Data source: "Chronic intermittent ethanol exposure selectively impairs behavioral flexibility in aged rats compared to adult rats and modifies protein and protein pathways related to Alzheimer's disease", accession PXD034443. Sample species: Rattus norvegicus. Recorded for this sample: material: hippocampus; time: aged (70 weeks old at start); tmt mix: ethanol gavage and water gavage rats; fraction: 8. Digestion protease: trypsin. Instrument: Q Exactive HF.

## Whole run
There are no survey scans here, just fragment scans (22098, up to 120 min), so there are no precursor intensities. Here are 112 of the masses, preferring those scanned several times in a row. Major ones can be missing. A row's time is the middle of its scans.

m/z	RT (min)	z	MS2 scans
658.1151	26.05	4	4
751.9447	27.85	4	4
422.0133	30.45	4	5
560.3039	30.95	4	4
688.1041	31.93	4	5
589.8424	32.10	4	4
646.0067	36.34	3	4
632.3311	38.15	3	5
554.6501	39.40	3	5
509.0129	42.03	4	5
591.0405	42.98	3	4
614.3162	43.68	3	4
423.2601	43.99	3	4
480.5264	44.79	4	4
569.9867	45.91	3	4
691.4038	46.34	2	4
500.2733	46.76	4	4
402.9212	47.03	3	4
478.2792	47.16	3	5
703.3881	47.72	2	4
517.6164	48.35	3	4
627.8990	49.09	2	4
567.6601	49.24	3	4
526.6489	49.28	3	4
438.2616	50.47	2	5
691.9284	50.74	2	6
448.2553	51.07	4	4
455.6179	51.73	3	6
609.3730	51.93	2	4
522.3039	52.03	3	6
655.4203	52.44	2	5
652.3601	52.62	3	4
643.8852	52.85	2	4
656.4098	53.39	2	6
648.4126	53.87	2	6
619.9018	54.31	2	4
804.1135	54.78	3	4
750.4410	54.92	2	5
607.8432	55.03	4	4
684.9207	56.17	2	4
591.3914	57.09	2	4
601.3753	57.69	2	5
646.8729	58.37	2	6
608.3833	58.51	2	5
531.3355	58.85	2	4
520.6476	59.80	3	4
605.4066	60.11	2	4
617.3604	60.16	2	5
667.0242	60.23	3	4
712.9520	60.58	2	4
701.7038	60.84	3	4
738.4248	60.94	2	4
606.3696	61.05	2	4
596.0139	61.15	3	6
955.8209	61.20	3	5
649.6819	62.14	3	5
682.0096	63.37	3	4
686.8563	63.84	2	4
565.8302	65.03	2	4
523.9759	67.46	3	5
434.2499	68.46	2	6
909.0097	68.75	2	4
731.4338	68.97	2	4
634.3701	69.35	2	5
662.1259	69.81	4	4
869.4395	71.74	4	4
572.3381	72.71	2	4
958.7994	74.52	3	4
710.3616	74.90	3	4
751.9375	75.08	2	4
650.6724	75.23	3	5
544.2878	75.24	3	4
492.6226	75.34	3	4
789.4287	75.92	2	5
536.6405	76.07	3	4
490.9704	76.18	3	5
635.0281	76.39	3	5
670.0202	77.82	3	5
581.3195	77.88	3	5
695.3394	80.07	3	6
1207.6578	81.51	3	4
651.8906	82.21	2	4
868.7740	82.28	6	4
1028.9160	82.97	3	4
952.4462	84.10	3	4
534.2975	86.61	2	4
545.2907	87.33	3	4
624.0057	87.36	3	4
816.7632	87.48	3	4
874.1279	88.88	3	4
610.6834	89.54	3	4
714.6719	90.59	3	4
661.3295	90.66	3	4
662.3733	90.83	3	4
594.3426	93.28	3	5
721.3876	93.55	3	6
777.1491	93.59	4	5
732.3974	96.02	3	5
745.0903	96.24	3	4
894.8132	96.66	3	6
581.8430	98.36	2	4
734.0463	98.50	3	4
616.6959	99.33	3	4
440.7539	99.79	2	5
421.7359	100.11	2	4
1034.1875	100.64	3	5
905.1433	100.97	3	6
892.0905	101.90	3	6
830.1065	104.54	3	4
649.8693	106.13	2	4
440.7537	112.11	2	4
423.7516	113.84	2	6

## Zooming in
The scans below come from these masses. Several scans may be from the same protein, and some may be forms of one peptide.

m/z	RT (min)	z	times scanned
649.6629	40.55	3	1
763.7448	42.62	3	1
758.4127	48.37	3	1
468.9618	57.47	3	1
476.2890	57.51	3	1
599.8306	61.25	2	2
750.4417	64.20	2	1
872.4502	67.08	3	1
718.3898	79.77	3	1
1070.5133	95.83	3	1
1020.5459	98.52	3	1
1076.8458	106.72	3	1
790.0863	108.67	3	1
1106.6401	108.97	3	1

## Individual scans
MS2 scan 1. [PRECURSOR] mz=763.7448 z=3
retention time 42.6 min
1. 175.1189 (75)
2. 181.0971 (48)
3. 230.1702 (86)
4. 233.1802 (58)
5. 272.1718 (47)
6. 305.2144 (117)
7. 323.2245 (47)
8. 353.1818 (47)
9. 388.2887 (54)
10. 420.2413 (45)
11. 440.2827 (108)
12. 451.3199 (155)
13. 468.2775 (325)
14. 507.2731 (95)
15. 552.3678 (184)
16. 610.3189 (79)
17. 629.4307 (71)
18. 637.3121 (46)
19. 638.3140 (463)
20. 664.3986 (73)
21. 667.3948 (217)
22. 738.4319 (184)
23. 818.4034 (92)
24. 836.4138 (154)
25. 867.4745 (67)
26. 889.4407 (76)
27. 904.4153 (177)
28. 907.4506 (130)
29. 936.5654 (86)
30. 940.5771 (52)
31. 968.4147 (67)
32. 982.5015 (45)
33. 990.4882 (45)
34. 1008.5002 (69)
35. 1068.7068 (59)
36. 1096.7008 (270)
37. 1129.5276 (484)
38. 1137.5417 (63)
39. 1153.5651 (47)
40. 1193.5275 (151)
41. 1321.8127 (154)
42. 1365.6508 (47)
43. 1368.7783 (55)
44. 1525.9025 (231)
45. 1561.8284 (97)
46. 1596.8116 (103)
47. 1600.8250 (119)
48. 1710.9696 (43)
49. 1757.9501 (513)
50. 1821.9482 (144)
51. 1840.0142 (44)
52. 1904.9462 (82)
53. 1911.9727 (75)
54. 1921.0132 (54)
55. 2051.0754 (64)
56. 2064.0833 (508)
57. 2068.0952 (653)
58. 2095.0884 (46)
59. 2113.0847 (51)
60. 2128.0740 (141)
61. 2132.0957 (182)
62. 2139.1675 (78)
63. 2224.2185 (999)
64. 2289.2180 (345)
Assigned peaks: y1 +R at 175.1189, y7 at 968.4147, y9 +PQ at 1193.5275, y12 +PVK[TMTpro] at 1821.9482, b1 +[TMTpro]-Y at 468.2775, b3 +PV at 664.3986, b4 +K[TMTpro] at 1096.7008, b6 +PQ at 1321.8127, b9 +PYE at 1710.9696, b10 +E at 1840.0142, y7-CH4SO at 904.4153, y9-CH4SO at 1129.5276, y10-CH4SO at 1561.8284, y12-CH4SO at 1757.9501, a1 at 440.2827, a4 at 1068.7068, precursor at 2289.2180, tag ion at 305.2144
Sequences that fit: {"[TMTpro]-YPVK[TMTpro]PQPYEEQM[Oxidation]R": "99%"}
Probably mixed in: [TMTpro]-DSMPTATEGNDEADTK[TMTpro], charge 3, m/z 764.04; its peaks: y1 at 451.3199, b2 at 507.2731, y2 at 552.3678, b3 at 638.3140, y3 at 667.3948, y4 at 738.4319, b5 at 836.4138, y5 at 867.4745, b6 at 907.4506, y6 at 982.5015, b7 at 1008.5002, b8 at 1137.5417, y8 at 1153.5651

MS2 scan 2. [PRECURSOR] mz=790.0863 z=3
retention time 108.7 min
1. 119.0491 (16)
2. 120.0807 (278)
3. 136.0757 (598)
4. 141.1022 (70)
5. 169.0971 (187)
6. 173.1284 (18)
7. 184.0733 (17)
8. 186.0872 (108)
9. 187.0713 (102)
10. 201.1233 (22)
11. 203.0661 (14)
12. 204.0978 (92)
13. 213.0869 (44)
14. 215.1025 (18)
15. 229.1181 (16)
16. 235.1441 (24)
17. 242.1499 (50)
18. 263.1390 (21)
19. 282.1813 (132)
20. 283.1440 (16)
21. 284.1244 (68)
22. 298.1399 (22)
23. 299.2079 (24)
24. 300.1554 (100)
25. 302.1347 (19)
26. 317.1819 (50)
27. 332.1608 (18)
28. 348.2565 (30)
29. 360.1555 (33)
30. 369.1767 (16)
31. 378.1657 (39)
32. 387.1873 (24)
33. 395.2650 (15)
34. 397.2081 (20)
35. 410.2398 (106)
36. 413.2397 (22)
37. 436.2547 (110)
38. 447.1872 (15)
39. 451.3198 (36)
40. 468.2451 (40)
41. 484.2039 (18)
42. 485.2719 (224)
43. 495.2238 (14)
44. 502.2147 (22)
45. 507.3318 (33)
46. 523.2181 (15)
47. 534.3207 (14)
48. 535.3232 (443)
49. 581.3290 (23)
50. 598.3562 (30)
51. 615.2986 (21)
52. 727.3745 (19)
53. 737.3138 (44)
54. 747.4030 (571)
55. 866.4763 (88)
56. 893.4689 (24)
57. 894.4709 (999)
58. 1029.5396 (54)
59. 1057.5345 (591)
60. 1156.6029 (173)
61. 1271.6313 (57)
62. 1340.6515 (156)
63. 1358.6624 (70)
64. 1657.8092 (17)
Assigned peaks: y2 +QG at 204.0978, y3 +L at 317.1819, y5 +PA at 485.2719, y6 +L at 598.3562, b1 +[TMTpro]-M at 436.2547, b2 +V at 535.3232, b4 +PD at 747.4030, b5 +F at 894.4709, b6 +Y at 1057.5345, b7 +V at 1156.6029, b8 +D at 1271.6313, b9 +S at 1358.6624, b12 +IAD at 1657.8092, y2-H2O at 186.0872, y2-NH3 at 187.0713, y3-NH3 at 300.1554, y5-NH3 at 468.2451, y6-NH3 at 581.3290, b9-H2O at 1340.6515, a2 at 507.3318, a5 at 866.4763, a6 at 1029.5396, int PA-CO at 141.1022, int PA at 169.0971, int SI-CO at 173.1284, int SI at 201.1233, int DS at 203.0661, int PD at 213.0869, int VD at 215.1025, int DL at 229.1181, int YV-CO at 235.1441, int LQ at 242.1499, int YV at 263.1390, int LPA at 282.1813, int VDS-H2O at 284.1244, int VDS at 302.1347, int PDF at 360.1555, int YVD at 378.1657, int DSIA at 387.1873, int LLPA at 395.2650, int PALQ at 410.2398, int IADL at 413.2397, int PDFY at 523.2181, int PDFYVD at 737.3138, F immonium at 120.0807, Y immonium at 136.0757
Sequences that fit: {"[TMTpro]-MVPDFYVDSIADLLPALQG": "99%"}

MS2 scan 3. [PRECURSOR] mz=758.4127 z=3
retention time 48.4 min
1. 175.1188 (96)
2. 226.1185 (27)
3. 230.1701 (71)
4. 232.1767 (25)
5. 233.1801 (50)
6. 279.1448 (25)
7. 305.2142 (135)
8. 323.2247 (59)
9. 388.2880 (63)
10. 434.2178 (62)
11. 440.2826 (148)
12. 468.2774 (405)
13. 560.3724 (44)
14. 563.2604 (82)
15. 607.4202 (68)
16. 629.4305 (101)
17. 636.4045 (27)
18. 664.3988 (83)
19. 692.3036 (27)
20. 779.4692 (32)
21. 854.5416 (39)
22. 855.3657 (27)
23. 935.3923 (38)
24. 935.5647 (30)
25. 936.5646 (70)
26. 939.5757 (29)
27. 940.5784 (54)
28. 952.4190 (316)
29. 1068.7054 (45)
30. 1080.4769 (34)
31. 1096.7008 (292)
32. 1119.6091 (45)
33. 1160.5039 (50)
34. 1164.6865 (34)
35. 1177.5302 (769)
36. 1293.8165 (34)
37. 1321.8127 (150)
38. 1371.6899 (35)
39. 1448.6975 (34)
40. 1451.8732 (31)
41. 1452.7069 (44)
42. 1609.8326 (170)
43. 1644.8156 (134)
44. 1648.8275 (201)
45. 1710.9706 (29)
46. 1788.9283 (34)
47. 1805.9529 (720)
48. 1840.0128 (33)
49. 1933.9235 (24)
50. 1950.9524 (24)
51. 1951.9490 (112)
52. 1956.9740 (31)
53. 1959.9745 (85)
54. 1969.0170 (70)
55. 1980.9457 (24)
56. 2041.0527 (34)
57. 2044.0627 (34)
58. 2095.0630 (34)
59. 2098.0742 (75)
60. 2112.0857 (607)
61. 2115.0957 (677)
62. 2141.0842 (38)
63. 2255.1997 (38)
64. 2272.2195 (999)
Compared with scan 1, this peptide measures about 16.00 Da lighter. Shared peaks include that scan's b1, b3, b4, b6, b9, b10 and y1. Shifted by that mass: scan 1's y7 to 952.4190, y9 to 1177.5302, y12 to 1805.9529.
Assigned peaks: y1 +R at 175.1188, y3 +QM at 434.2178, y4 +E at 563.2604, y5 +E at 692.3036, y6 +Y at 855.3657, y7 +P at 952.4190, y8 +Q at 1080.4769, y9 +P at 1177.5302, y10 +K[TMTpro] at 1609.8326, y12 +PV at 1805.9529, b1 +[TMTpro]-Y at 468.2774, b3 +PV at 664.3988, b4 +K[TMTpro] at 1096.7008, b6 +PQ at 1321.8127, b9 +PYE at 1710.9706, b10 +E at 1840.0128, y7-NH3 at 935.3923, y9-NH3 at 1160.5039, y12-NH3 at 1788.9283, a1 at 440.2826, a3 at 636.4045, a4 at 1068.7054, a6 at 1293.8165, int PQ at 226.1185, int PVK[TMTpro] at 629.4305, int PVK[TMTpro]PQ at 854.5416, tag ion at 305.2142
Sequences that fit: {"[TMTpro]-YPVK[TMTpro]PQPYEEQMR": "99%"}

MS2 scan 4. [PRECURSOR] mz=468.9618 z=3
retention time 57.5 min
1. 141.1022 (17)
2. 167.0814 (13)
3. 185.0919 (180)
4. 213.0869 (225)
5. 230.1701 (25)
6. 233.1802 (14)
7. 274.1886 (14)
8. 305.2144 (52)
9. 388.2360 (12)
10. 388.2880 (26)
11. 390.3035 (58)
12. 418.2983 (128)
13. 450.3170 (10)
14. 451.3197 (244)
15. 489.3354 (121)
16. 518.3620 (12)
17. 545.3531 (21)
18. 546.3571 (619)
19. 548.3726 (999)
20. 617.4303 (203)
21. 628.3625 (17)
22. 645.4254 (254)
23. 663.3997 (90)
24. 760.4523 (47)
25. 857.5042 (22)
Assigned peaks: y1 +K[TMTpro] at 451.3197, y2 +P at 548.3726, y3 +D at 663.3997, y4 +P at 760.4523, b1 +[TMTpro]-L at 418.2983, b2 +A at 489.3354, b3 +G at 546.3571, b4 +V at 645.4254, b6 +PD at 857.5042, a1 at 390.3035, a3 at 518.3620, a4 at 617.4303, int PD-CO at 185.0919, int PD at 213.0869, tag ion at 305.2144
Sequences that fit: {"[TMTpro]-LAGVPDPK[TMTpro]": "99%"}

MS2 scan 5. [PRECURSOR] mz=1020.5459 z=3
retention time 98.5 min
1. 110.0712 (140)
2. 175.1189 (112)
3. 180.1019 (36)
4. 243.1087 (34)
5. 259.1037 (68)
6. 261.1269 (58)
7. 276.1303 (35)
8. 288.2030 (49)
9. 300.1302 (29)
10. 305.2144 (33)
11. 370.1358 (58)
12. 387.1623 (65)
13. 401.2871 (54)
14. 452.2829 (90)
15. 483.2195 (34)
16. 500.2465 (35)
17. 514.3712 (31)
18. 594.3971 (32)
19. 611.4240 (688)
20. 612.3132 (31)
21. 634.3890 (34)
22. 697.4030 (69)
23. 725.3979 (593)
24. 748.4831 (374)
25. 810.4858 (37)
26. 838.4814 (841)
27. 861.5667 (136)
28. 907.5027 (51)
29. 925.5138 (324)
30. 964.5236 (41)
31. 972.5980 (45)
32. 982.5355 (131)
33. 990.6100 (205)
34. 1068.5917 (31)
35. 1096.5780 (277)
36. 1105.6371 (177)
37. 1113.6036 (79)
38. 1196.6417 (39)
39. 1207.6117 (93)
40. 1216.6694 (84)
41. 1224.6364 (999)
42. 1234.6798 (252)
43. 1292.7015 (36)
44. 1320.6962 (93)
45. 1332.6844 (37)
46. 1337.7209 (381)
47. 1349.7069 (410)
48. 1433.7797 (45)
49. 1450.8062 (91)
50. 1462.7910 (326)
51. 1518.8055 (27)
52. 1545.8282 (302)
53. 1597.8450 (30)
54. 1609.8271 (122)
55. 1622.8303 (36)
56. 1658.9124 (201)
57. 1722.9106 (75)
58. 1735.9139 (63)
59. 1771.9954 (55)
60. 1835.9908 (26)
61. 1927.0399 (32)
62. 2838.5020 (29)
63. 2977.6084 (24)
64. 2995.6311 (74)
Assigned peaks: y1 +R at 175.1189, y2 +I at 288.2030, y3 +L at 401.2871, y4 +L at 514.3712, y5 +P at 611.4240, y6 +H at 748.4831, y7 +I at 861.5667, y8 +E at 990.6100, y9 +D at 1105.6371, y10 +E at 1234.6798, y11 +D at 1349.7069, y12 +L at 1462.7910, y13 +M[Oxidation] at 1609.8271, y14 +L at 1722.9106, y15 +L at 1835.9908, b1 +[TMTpro]-F at 452.2829, b2 +C[Carbamidomethyl] at 612.3132, b3 +I at 725.3979, b4 +I at 838.4814, b5 +S at 925.5138, b6 +G at 982.5355, b7 +N at 1096.5780, b8 +Q at 1224.6364, b9 +L at 1337.7209, b10 +L at 1450.8062, b11 +M[Oxidation] at 1597.8450, y5-NH3 at 594.3971, y8-H2O at 972.5980, y10-H2O at 1216.6694, y11-NH3 at 1332.6844, y13-CH4SO at 1545.8282, y14-CH4SO at 1658.9124, y15-CH4SO at 1771.9954, b5-H2O at 907.5027, b6-H2O at 964.5236, b8-NH3 at 1207.6117, b9-NH3 at 1320.6962, b10-NH3 at 1433.7797, a3 at 697.4030, a4 at 810.4858, a8 at 1196.6417, int NQ at 243.1087, int SGN at 259.1037, int LM[Oxidation] at 261.1269, int GNQ at 300.1302, int SGNQ at 387.1623, H immonium at 110.0712, tag ion at 305.2144
Sequences that fit: {"[TMTpro]-FC[Carbamidomethyl]IISGNQLLM[Oxidation]LDEDEIHPLLIR": "99%"}

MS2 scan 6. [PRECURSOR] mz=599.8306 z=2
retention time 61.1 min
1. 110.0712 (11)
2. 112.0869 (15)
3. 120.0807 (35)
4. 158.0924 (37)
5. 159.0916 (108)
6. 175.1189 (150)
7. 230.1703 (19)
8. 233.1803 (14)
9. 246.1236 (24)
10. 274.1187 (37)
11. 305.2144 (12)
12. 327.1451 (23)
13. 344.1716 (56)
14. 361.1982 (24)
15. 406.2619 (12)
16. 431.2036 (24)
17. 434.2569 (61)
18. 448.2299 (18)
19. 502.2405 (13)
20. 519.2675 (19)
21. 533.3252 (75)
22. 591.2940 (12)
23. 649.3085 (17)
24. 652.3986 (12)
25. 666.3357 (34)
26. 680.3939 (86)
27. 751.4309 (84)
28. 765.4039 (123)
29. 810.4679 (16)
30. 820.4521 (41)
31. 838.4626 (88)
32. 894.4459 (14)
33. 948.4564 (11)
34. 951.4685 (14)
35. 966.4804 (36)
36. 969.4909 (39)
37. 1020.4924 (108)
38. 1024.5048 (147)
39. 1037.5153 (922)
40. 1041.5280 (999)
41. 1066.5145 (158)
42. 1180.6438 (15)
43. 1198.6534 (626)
Assigned peaks: y1 +R at 175.1189, y2 +W at 361.1982, y3 +S at 448.2299, y4 +A at 519.2675, y5 +F at 666.3357, y6 +V at 765.4039, b1 +[TMTpro]-E at 434.2569, b2 +V at 533.3252, b3 +F at 680.3939, b4 +A at 751.4309, b5 +S at 838.4626, y1-NH3 at 158.0924, y2-NH3 at 344.1716, y3-NH3 at 431.2036, y4-NH3 at 502.2405, y5-NH3 at 649.3085, b5-H2O at 820.4521, a1 at 406.2619, a3 at 652.3986, a5 at 810.4679, precursor at 1198.6534, R-NH3 immonium at 112.0869, F immonium at 120.0807, W immonium at 159.0916, tag ion at 305.2144
Sequences that fit: {"[TMTpro]-EVFASWR": "99%"}

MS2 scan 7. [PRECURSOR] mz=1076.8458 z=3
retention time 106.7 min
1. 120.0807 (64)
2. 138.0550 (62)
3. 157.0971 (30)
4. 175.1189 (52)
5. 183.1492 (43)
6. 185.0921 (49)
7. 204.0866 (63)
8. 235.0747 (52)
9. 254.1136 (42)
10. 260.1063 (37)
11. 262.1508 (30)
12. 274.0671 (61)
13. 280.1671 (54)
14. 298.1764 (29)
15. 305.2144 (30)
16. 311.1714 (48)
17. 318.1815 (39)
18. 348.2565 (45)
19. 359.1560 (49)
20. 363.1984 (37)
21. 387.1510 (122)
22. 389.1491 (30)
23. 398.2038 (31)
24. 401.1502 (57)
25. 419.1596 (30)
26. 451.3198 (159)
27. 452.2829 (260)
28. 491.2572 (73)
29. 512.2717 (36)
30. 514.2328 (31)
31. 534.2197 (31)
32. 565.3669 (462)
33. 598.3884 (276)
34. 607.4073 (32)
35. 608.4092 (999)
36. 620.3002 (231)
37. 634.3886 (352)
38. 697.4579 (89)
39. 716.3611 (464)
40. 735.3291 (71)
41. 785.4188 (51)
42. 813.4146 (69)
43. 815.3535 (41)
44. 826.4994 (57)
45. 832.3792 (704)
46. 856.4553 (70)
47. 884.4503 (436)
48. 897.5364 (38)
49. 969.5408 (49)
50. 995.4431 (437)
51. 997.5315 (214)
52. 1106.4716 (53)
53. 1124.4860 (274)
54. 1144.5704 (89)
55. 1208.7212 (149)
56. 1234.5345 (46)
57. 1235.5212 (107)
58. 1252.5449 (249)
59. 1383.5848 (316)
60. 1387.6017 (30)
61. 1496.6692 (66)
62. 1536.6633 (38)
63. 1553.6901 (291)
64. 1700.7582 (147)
Assigned peaks: y1 +R at 175.1189, y2 +S at 262.1508, y3 +T at 363.1984, y4 +Q at 491.2572, y5 +E at 620.3002, y6 +D at 735.3291, y7 +P at 832.3792, y8 +Y at 995.4431, y9 +E at 1124.4860, y10 +Q at 1252.5449, y11 +M at 1383.5848, y12 +L at 1496.6692, y13 +G at 1553.6901, y14 +F at 1700.7582, b1 +[TMTpro]-F at 452.2829, b2 +L at 565.3669, b3 +C[Trioxidation] at 716.3611, b4 +P at 813.4146, b5 +A at 884.4503, b6 +I at 997.5315, b7 +M[Oxidation] at 1144.5704, y7-NH3 at 815.3535, y9-H2O at 1106.4716, y10-H2O at 1234.5345, y10-NH3 at 1235.5212, y13-NH3 at 1536.6633, a4 at 785.4188, a5 at 856.4553, a6 at 969.5408, int SP-CO at 157.0971, int SP at 185.0921, int M[Oxidation]S at 235.0747, int MQ at 260.1063, int PSL-H2O at 280.1671, int PSL at 298.1764, int LFG at 318.1815, int EQT at 359.1560, int MQE at 389.1491, int M[Oxidation]SPS at 419.1596, F immonium at 120.0807, tag ion at 305.2144
Sequences that fit: {"[TMTpro]-FLC[Trioxidation]PAIM[Oxidation]SPSLFGLMQEYPDEQTSR": "90%"}

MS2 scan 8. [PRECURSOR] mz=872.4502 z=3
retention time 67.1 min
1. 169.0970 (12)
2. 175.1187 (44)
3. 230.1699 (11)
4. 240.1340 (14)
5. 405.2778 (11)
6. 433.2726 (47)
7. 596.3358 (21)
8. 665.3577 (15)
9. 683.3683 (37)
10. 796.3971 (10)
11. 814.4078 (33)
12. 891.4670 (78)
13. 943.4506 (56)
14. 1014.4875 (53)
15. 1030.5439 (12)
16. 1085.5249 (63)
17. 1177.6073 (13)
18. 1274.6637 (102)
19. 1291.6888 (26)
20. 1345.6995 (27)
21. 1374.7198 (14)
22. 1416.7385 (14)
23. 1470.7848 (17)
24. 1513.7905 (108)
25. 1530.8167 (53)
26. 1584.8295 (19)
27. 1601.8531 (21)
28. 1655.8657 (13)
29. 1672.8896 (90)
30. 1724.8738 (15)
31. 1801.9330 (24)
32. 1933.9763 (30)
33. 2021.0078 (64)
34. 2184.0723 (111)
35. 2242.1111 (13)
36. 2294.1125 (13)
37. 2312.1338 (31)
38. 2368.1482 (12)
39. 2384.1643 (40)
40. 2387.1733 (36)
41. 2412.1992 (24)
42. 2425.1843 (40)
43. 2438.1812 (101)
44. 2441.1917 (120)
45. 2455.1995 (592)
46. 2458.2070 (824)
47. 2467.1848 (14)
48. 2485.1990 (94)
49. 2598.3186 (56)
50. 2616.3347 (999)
Assigned peaks: y1 +R at 175.1187, y8 at 891.4670, y11 +PFR at 1291.6888, y14 +PAA at 1530.8167, y15 +A at 1601.8531, y16 +A at 1672.8896, y17 +E at 1801.9330, b1 +[TMTpro]-Q at 433.2726, b2 +Y at 596.3358, b3 +S at 683.3683, b4 +M at 814.4078, b5 +E at 943.4506, b6 +A at 1014.4875, b7 +A at 1085.5249, b13 at 1724.8738, b19++ at 1177.6073, y9-NH3 at 1030.5439, y11-NH3 at 1274.6637, y12-NH3 at 1345.6995, y13-NH3 at 1416.7385, y14-NH3 at 1513.7905, y15-NH3 at 1584.8295, y16-NH3 at 1655.8657, b3-H2O at 665.3577, b4-H2O at 796.3971, a1 at 405.2778, int AAP at 240.1340
Sequences that fit: {"[TMTpro]-QYSMEAAPAAPFRPSQGFLSR": "99%"}

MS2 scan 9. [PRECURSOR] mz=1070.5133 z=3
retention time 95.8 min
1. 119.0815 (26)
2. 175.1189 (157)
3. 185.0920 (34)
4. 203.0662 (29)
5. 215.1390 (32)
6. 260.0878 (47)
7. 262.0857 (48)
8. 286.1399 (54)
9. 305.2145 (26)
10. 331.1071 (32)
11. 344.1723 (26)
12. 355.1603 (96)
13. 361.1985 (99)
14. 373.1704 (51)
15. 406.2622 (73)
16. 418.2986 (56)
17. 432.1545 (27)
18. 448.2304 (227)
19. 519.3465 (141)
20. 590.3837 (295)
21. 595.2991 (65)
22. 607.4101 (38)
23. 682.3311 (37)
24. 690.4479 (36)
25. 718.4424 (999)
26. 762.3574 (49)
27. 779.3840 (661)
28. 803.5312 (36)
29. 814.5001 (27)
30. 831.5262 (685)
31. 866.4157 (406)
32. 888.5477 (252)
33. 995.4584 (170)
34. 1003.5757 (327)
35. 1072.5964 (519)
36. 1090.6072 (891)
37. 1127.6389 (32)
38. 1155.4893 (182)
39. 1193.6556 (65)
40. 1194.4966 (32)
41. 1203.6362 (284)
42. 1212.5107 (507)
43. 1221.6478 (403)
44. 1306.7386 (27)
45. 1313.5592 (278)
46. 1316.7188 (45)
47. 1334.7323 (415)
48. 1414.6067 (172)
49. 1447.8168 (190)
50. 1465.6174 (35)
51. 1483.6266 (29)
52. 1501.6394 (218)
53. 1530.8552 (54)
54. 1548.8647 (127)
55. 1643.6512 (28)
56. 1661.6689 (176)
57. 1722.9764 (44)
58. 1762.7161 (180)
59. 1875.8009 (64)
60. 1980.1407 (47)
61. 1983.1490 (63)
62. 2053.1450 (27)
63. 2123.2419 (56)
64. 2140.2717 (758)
Assigned peaks: y1 +R at 175.1189, y2 +W at 361.1985, y3 +S at 448.2304, y4 +F at 595.2991, y5 +S at 682.3311, y6 +P at 779.3840, y7 +S at 866.4157, y8 +E at 995.4584, y9 +C[Carbamidomethyl] at 1155.4893, y10 +G at 1212.5107, y11 +T at 1313.5592, y12 +T at 1414.6067, y13 +S at 1501.6394, y14 +C[Carbamidomethyl] at 1661.6689, y15 +T at 1762.7161, y16 +L at 1875.8009, b1 +[TMTpro]-T at 406.2622, b2 +L at 519.3465, b3 +A at 590.3837, b4 +Q at 718.4424, b5 +I at 831.5262, b6 +G at 888.5477, b7 +D at 1003.5757, b8 +S at 1090.6072, b9 +M at 1221.6478, b10 +L at 1334.7323, b11 +L at 1447.8168, b12 +T at 1548.8647, y2-NH3 at 344.1723, y6-NH3 at 762.3574, y10-H2O at 1194.4966, y13-H2O at 1483.6266, y14-H2O at 1643.6512, b5-NH3 at 814.5001, b8-H2O at 1072.5964, b9-H2O at 1203.6362, b10-H2O at 1316.7188, b12-H2O at 1530.8552, a4 at 690.4479, a5 at 803.5312, a9 at 1193.6556, a10 at 1306.7386, int SP at 185.0920, int DS at 203.0662, int LT at 215.1390, int GDS at 260.0878, int TC[Carbamidomethyl] at 262.0857, int IGD at 286.1399, int IGDS at 373.1704, tag ion at 305.2145
Sequences that fit: {"[TMTpro]-TLAQIGDSMLLTC[Carbamidomethyl]STTGC[Carbamidomethyl]ESPSFSWR": "99%"}

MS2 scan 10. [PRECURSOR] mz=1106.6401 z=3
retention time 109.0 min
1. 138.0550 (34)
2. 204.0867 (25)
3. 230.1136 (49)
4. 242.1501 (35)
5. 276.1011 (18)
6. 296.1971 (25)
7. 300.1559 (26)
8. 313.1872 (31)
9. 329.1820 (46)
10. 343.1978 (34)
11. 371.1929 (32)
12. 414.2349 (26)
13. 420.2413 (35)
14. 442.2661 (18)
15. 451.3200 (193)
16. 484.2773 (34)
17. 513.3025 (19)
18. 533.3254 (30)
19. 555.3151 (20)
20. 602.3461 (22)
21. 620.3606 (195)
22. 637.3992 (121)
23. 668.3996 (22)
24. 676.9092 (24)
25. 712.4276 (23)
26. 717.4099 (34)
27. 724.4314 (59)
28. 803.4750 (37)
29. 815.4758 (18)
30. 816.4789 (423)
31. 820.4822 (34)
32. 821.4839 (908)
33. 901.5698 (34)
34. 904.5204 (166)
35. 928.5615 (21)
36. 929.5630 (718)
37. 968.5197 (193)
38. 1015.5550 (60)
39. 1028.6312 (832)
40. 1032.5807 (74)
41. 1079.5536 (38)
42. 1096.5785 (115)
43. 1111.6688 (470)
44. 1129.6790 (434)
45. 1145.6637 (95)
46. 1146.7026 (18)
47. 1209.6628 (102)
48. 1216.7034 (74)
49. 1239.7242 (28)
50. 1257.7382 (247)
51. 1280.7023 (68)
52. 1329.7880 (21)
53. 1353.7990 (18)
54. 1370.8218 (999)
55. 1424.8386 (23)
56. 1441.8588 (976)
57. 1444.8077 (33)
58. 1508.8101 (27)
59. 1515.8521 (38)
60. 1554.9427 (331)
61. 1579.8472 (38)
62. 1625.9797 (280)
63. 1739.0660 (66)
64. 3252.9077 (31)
Assigned peaks: y1 +K[TMTpro] at 451.3200, y2 +W at 637.3992, y3 +S at 724.4314, y4 +P at 821.4839, y5 +M[Oxidation] at 968.5197, y6 +Q at 1096.5785, y7 +L at 1209.6628, y8 +A at 1280.7023, y10 +DL at 1508.8101, y11 +A at 1579.8472, b1 +[TMTpro]-D at 420.2413, b2 +L at 533.3254, b3 +S at 620.3606, b4 +P at 717.4099, b5 +V at 816.4789, b6 +I at 929.5630, b7 +V at 1028.6312, b8 +T at 1129.6790, b9 +Q at 1257.7382, b10 +L at 1370.8218, b11 +A at 1441.8588, b12 +L at 1554.9427, b13 +A at 1625.9797, b14 +I at 1739.0660, y4-H2O at 803.4750, y5-CH4SO at 904.5204, y6-CH4SO at 1032.5807, y6-NH3 at 1079.5536, y7-CH4SO at 1145.6637, y8-CH4SO at 1216.7034, y9-CH4SO at 1329.7880, y10-CH4SO at 1444.8077, y11-CH4SO at 1515.8521, b3-H2O at 602.3461, b8-H2O at 1111.6688, b9-H2O at 1239.7242, b10-NH3 at 1353.7990, b11-NH3 at 1424.8386, a6 at 901.5698, int TQ at 230.1136, int QL at 242.1501, int QM[Oxidation] at 276.1011, int IAD at 300.1559, int QLA at 313.1872, int VTQ at 329.1820, int TQL at 343.1978, int AIAD at 371.1929, int TQLA at 414.2349, int IVTQ at 442.2661
Sequences that fit: {"[TMTpro]-DLSPVIVTQLALAIADLALQM[Oxidation]PSWK[TMTpro]": "99%"}

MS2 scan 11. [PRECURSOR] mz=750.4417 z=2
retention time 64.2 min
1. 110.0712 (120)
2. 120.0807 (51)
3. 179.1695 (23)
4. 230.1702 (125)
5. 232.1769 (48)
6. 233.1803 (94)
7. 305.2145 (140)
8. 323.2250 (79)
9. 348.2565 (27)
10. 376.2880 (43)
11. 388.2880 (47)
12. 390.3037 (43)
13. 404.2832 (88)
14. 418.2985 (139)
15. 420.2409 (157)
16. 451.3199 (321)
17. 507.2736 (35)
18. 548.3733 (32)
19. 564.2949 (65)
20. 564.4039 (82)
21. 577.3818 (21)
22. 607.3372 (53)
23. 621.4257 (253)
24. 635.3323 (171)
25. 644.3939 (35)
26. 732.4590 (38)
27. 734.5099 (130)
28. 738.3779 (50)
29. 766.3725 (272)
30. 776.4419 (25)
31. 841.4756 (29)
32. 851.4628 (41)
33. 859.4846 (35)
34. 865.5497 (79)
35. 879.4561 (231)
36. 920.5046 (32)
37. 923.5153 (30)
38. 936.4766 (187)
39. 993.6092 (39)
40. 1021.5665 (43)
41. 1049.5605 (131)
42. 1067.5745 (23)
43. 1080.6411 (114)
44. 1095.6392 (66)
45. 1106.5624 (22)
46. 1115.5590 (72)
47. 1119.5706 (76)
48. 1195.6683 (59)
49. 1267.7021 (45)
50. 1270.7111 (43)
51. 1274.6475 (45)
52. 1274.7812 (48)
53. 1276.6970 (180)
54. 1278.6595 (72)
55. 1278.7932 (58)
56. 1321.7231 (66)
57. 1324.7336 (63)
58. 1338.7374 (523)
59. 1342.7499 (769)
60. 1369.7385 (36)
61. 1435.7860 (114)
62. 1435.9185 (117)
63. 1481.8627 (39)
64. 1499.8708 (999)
Assigned peaks: y1 +K[TMTpro] at 451.3199, y2 +L at 564.4039, y3 +G at 621.4257, y4 +L at 734.5099, y5 +M at 865.5497, y7 +GA at 993.6092, y8 +S at 1080.6411, b1 +[TMTpro]-D at 420.2409, b2 +S at 507.2736, b3 +G at 564.2949, b4 +A at 635.3323, b5 +M at 766.3725, b6 +L at 879.4561, b7 +G at 936.4766, b8 +L at 1049.5605, a4 at 607.3372, a5 at 738.3779, a6 at 851.4628, a8 at 1021.5665, precursor at 1499.8708, tag ion at 305.2145
Sequences that fit: {"[TMTpro]-DSGAMLGLK[TMTpro]": "99%"}

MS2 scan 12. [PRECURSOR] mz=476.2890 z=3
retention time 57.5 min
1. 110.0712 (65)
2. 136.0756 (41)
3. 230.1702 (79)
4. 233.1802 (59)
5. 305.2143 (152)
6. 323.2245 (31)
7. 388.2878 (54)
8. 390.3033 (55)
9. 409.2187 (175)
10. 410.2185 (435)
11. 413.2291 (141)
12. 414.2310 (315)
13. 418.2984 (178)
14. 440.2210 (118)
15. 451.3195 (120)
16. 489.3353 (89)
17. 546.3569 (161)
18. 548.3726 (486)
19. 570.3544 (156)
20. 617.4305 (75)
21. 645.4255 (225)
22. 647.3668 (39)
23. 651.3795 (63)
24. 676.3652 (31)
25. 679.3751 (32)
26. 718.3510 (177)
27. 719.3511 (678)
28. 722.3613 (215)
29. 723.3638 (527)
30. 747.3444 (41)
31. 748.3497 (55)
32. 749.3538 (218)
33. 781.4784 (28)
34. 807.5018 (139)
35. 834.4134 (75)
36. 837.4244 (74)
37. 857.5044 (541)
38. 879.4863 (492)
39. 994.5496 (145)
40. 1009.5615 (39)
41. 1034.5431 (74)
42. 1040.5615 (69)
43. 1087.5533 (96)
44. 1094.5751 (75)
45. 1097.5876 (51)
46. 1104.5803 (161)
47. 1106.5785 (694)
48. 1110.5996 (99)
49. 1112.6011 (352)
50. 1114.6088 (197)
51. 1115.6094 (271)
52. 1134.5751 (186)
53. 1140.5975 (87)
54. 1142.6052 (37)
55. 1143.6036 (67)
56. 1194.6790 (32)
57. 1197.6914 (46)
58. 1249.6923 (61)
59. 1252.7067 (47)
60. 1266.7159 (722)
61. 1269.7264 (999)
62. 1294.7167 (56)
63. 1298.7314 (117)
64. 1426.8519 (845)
Compared with scan 4, the neutral mass is about 21.98 Da heavier. Recurring here: scan 4's b1, b2, b3, b4, y1 and y2. Shifted by that mass: scan 4's b6 to 879.4863.
Assigned peaks: y1 +K[TMTpro] at 451.3195, y2 +P at 548.3726, y7 at 1009.5615, b1 +[TMTpro]-L at 418.2984, b2 +A at 489.3353, b3 +G at 546.3569, b4 +V at 645.4255, b6 +PD[Cation:Na] at 879.4863, a1 at 390.3033, a4 at 617.4305, precursor at 1426.8519, tag ion at 305.2143
Sequences that fit: {"[TMTpro]-LAGVPDPK[TMTpro] plus a sodium ion in place of a proton (+21.982 Da), site not determined": "90%"}

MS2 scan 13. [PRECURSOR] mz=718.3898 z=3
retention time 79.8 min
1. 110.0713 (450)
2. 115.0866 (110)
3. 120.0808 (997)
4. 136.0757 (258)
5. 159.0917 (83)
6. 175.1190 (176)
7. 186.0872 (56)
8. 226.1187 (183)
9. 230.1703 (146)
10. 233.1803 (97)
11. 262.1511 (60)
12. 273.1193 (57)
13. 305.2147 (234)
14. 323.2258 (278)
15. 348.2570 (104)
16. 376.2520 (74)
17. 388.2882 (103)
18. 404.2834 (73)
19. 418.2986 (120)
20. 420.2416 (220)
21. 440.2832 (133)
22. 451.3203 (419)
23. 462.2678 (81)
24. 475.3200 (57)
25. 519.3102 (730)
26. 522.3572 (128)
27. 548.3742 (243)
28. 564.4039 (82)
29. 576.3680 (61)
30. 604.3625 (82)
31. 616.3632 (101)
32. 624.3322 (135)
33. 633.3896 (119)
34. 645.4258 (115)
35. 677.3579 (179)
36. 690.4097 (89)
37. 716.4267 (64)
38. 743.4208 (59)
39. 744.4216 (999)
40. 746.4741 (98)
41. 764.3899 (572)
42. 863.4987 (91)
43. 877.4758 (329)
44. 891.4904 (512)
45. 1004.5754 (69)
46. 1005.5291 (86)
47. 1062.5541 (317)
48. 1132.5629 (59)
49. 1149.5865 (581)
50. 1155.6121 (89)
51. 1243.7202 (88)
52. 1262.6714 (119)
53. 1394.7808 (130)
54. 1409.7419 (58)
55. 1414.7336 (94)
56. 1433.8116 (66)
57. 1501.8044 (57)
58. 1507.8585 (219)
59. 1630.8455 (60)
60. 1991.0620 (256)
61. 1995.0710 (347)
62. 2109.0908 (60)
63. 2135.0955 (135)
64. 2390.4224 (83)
Assigned peaks: y1 +R at 175.1190, y2 +S at 262.1511, y4 +SL at 462.2678, y6 +SQ at 677.3579, y7 +S at 764.3899, y8 +L at 877.4758, y9 +Q at 1005.5291, y10 +G at 1062.5541, y11 +S at 1149.5865, y12 +L at 1262.6714, y13 +F at 1409.7419, b1 +[TMTpro]-D at 420.2416, b2 +V at 519.3102, b3 +P at 616.3632, b4 +Q at 744.4216, b5 +F at 891.4904, b6 +L at 1004.5754, y11-NH3 at 1132.5629, a4 at 716.4267, a5 at 863.4987, int GQ at 186.0872, int PQ at 226.1187, int SGQ at 273.1193, F immonium at 120.0808, tag ion at 305.2147
Sequences that fit: {"[TMTpro]-DVPQFLSGQLSSQSLSR": "99%"}

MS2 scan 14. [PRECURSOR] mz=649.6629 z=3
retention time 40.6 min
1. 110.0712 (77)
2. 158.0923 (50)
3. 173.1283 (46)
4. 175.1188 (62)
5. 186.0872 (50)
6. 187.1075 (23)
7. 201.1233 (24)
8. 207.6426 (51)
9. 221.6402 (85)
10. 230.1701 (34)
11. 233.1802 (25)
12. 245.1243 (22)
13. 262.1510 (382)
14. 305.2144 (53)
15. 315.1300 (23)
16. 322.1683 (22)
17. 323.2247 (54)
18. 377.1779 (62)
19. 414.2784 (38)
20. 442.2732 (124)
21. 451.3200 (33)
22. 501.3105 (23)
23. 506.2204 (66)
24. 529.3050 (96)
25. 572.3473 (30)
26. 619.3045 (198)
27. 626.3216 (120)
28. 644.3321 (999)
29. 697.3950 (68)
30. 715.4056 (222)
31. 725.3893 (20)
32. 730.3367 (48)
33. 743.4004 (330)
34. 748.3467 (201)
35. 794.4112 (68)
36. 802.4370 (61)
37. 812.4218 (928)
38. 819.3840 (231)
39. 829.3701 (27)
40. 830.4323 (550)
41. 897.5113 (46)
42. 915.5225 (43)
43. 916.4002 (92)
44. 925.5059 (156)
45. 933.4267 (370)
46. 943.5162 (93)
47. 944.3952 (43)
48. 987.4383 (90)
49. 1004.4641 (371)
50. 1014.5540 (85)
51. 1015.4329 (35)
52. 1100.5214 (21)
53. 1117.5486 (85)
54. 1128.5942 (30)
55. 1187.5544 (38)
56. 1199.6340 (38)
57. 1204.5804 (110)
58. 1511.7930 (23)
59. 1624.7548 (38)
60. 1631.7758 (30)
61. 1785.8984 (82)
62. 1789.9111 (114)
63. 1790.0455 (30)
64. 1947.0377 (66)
Assigned peaks: y1 +R at 175.1188, y2 +S at 262.1510, y3 +D at 377.1779, y4 +E at 506.2204, y5 +L at 619.3045, y6 +E at 748.3467, y7 +A at 819.3840, y8 +N at 933.4267, y9 +A at 1004.4641, y10 +L at 1117.5486, y11 +S at 1204.5804, b1 +[TMTpro]-H at 442.2732, b1++ at 221.6402, b2 +S at 529.3050, b3 +D at 644.3321, b4 +V at 743.4004, b5 +S at 830.4323, b6 +L at 943.5162, b7 +A at 1014.5540, b8 +N at 1128.5942, b9 +A at 1199.6340, y1-NH3 at 158.0923, y2-NH3 at 245.1243, y6-H2O at 730.3367, y8-NH3 at 916.4002, y9-NH3 at 987.4383, y10-NH3 at 1100.5214, y11-NH3 at 1187.5544, b3-H2O at 626.3216, b4-H2O at 725.3893, b5-H2O at 812.4218, b6-H2O at 925.5059, a1 at 414.2784, a2 at 501.3105, a4 at 715.4056, a5 at 802.4370, a6 at 915.5225, int SL-CO at 173.1283, int AN at 186.0872, int VS at 187.1075, int SL at 201.1233, int NAE at 315.1300, H immonium at 110.0712, tag ion at 305.2144
Sequences that fit: {"[TMTpro]-HSDVSLANAELEDSR": "99%"}

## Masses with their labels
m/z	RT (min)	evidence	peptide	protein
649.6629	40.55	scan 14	[TMTpro]-HSDVSLANAELEDSR	Rims2
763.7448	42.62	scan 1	[TMTpro]-YPVK[TMTpro]PQPYEEQM[Oxidation]R	Rims2
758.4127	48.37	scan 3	[TMTpro]-YPVK[TMTpro]PQPYEEQMR	Rims2
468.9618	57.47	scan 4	[TMTpro]-LAGVPDPK[TMTpro]	Pgp
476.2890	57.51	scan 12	[TMTpro]-LAGVPDPK[TMTpro] plus a sodium ion in place of a proton (+21.982 Da), site not determined	Pgp
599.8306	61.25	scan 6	[TMTpro]-EVFASWR	Syngap1 (or a close relative)
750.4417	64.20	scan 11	[TMTpro]-DSGAMLGLK[TMTpro]	Rims2
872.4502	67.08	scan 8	[TMTpro]-QYSMEAAPAAPFRPSQGFLSR	Syngap1
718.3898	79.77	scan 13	[TMTpro]-DVPQFLSGQLSSQSLSR	Rims2
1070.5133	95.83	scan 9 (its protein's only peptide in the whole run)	[TMTpro]-TLAQIGDSMLLTC[Carbamidomethyl]STTGC[Carbamidomethyl]ESPSFSWR	Vcam1 (rests on one peptide)
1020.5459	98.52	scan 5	[TMTpro]-FC[Carbamidomethyl]IISGNQLLM[Oxidation]LDEDEIHPLLIR	Syngap1
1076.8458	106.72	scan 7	[TMTpro]-FLC[Trioxidation]PAIM[Oxidation]SPSLFGLMQEYPDEQTSR	Syngap1
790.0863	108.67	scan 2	[TMTpro]-MVPDFYVDSIADLLPALQG	Pgp
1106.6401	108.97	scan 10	[TMTpro]-DLSPVIVTQLALAIADLALQM[Oxidation]PSWK[TMTpro]	Tnpo3

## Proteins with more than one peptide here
- Scans 1, 3, 11, 13 and 14: 4 peptides of Regulating synaptic membrane exocytosis protein 2 (Rims2, Q9JIS1). These scans cover residues 342-354, 368-382, 596-604 and 722-738 of its 1555 residues.
- Scans 2, 4 and 12: 2 peptides of Glycerol-3-phosphate phosphatase (Pgp, D3ZDK7). These scans cover residues 113-120 and 303-321 of its 321 residues.
- Scans 5, 6, 7 and 8: 4 peptides of Ras/Rap GTPase-activating protein SynGAP (Syngap1, Q9QUH6). These scans cover residues 48-70, 115-135, 567-573 and 597-621 of its 1308 residues. 1 of the peptides could also come from a close relative.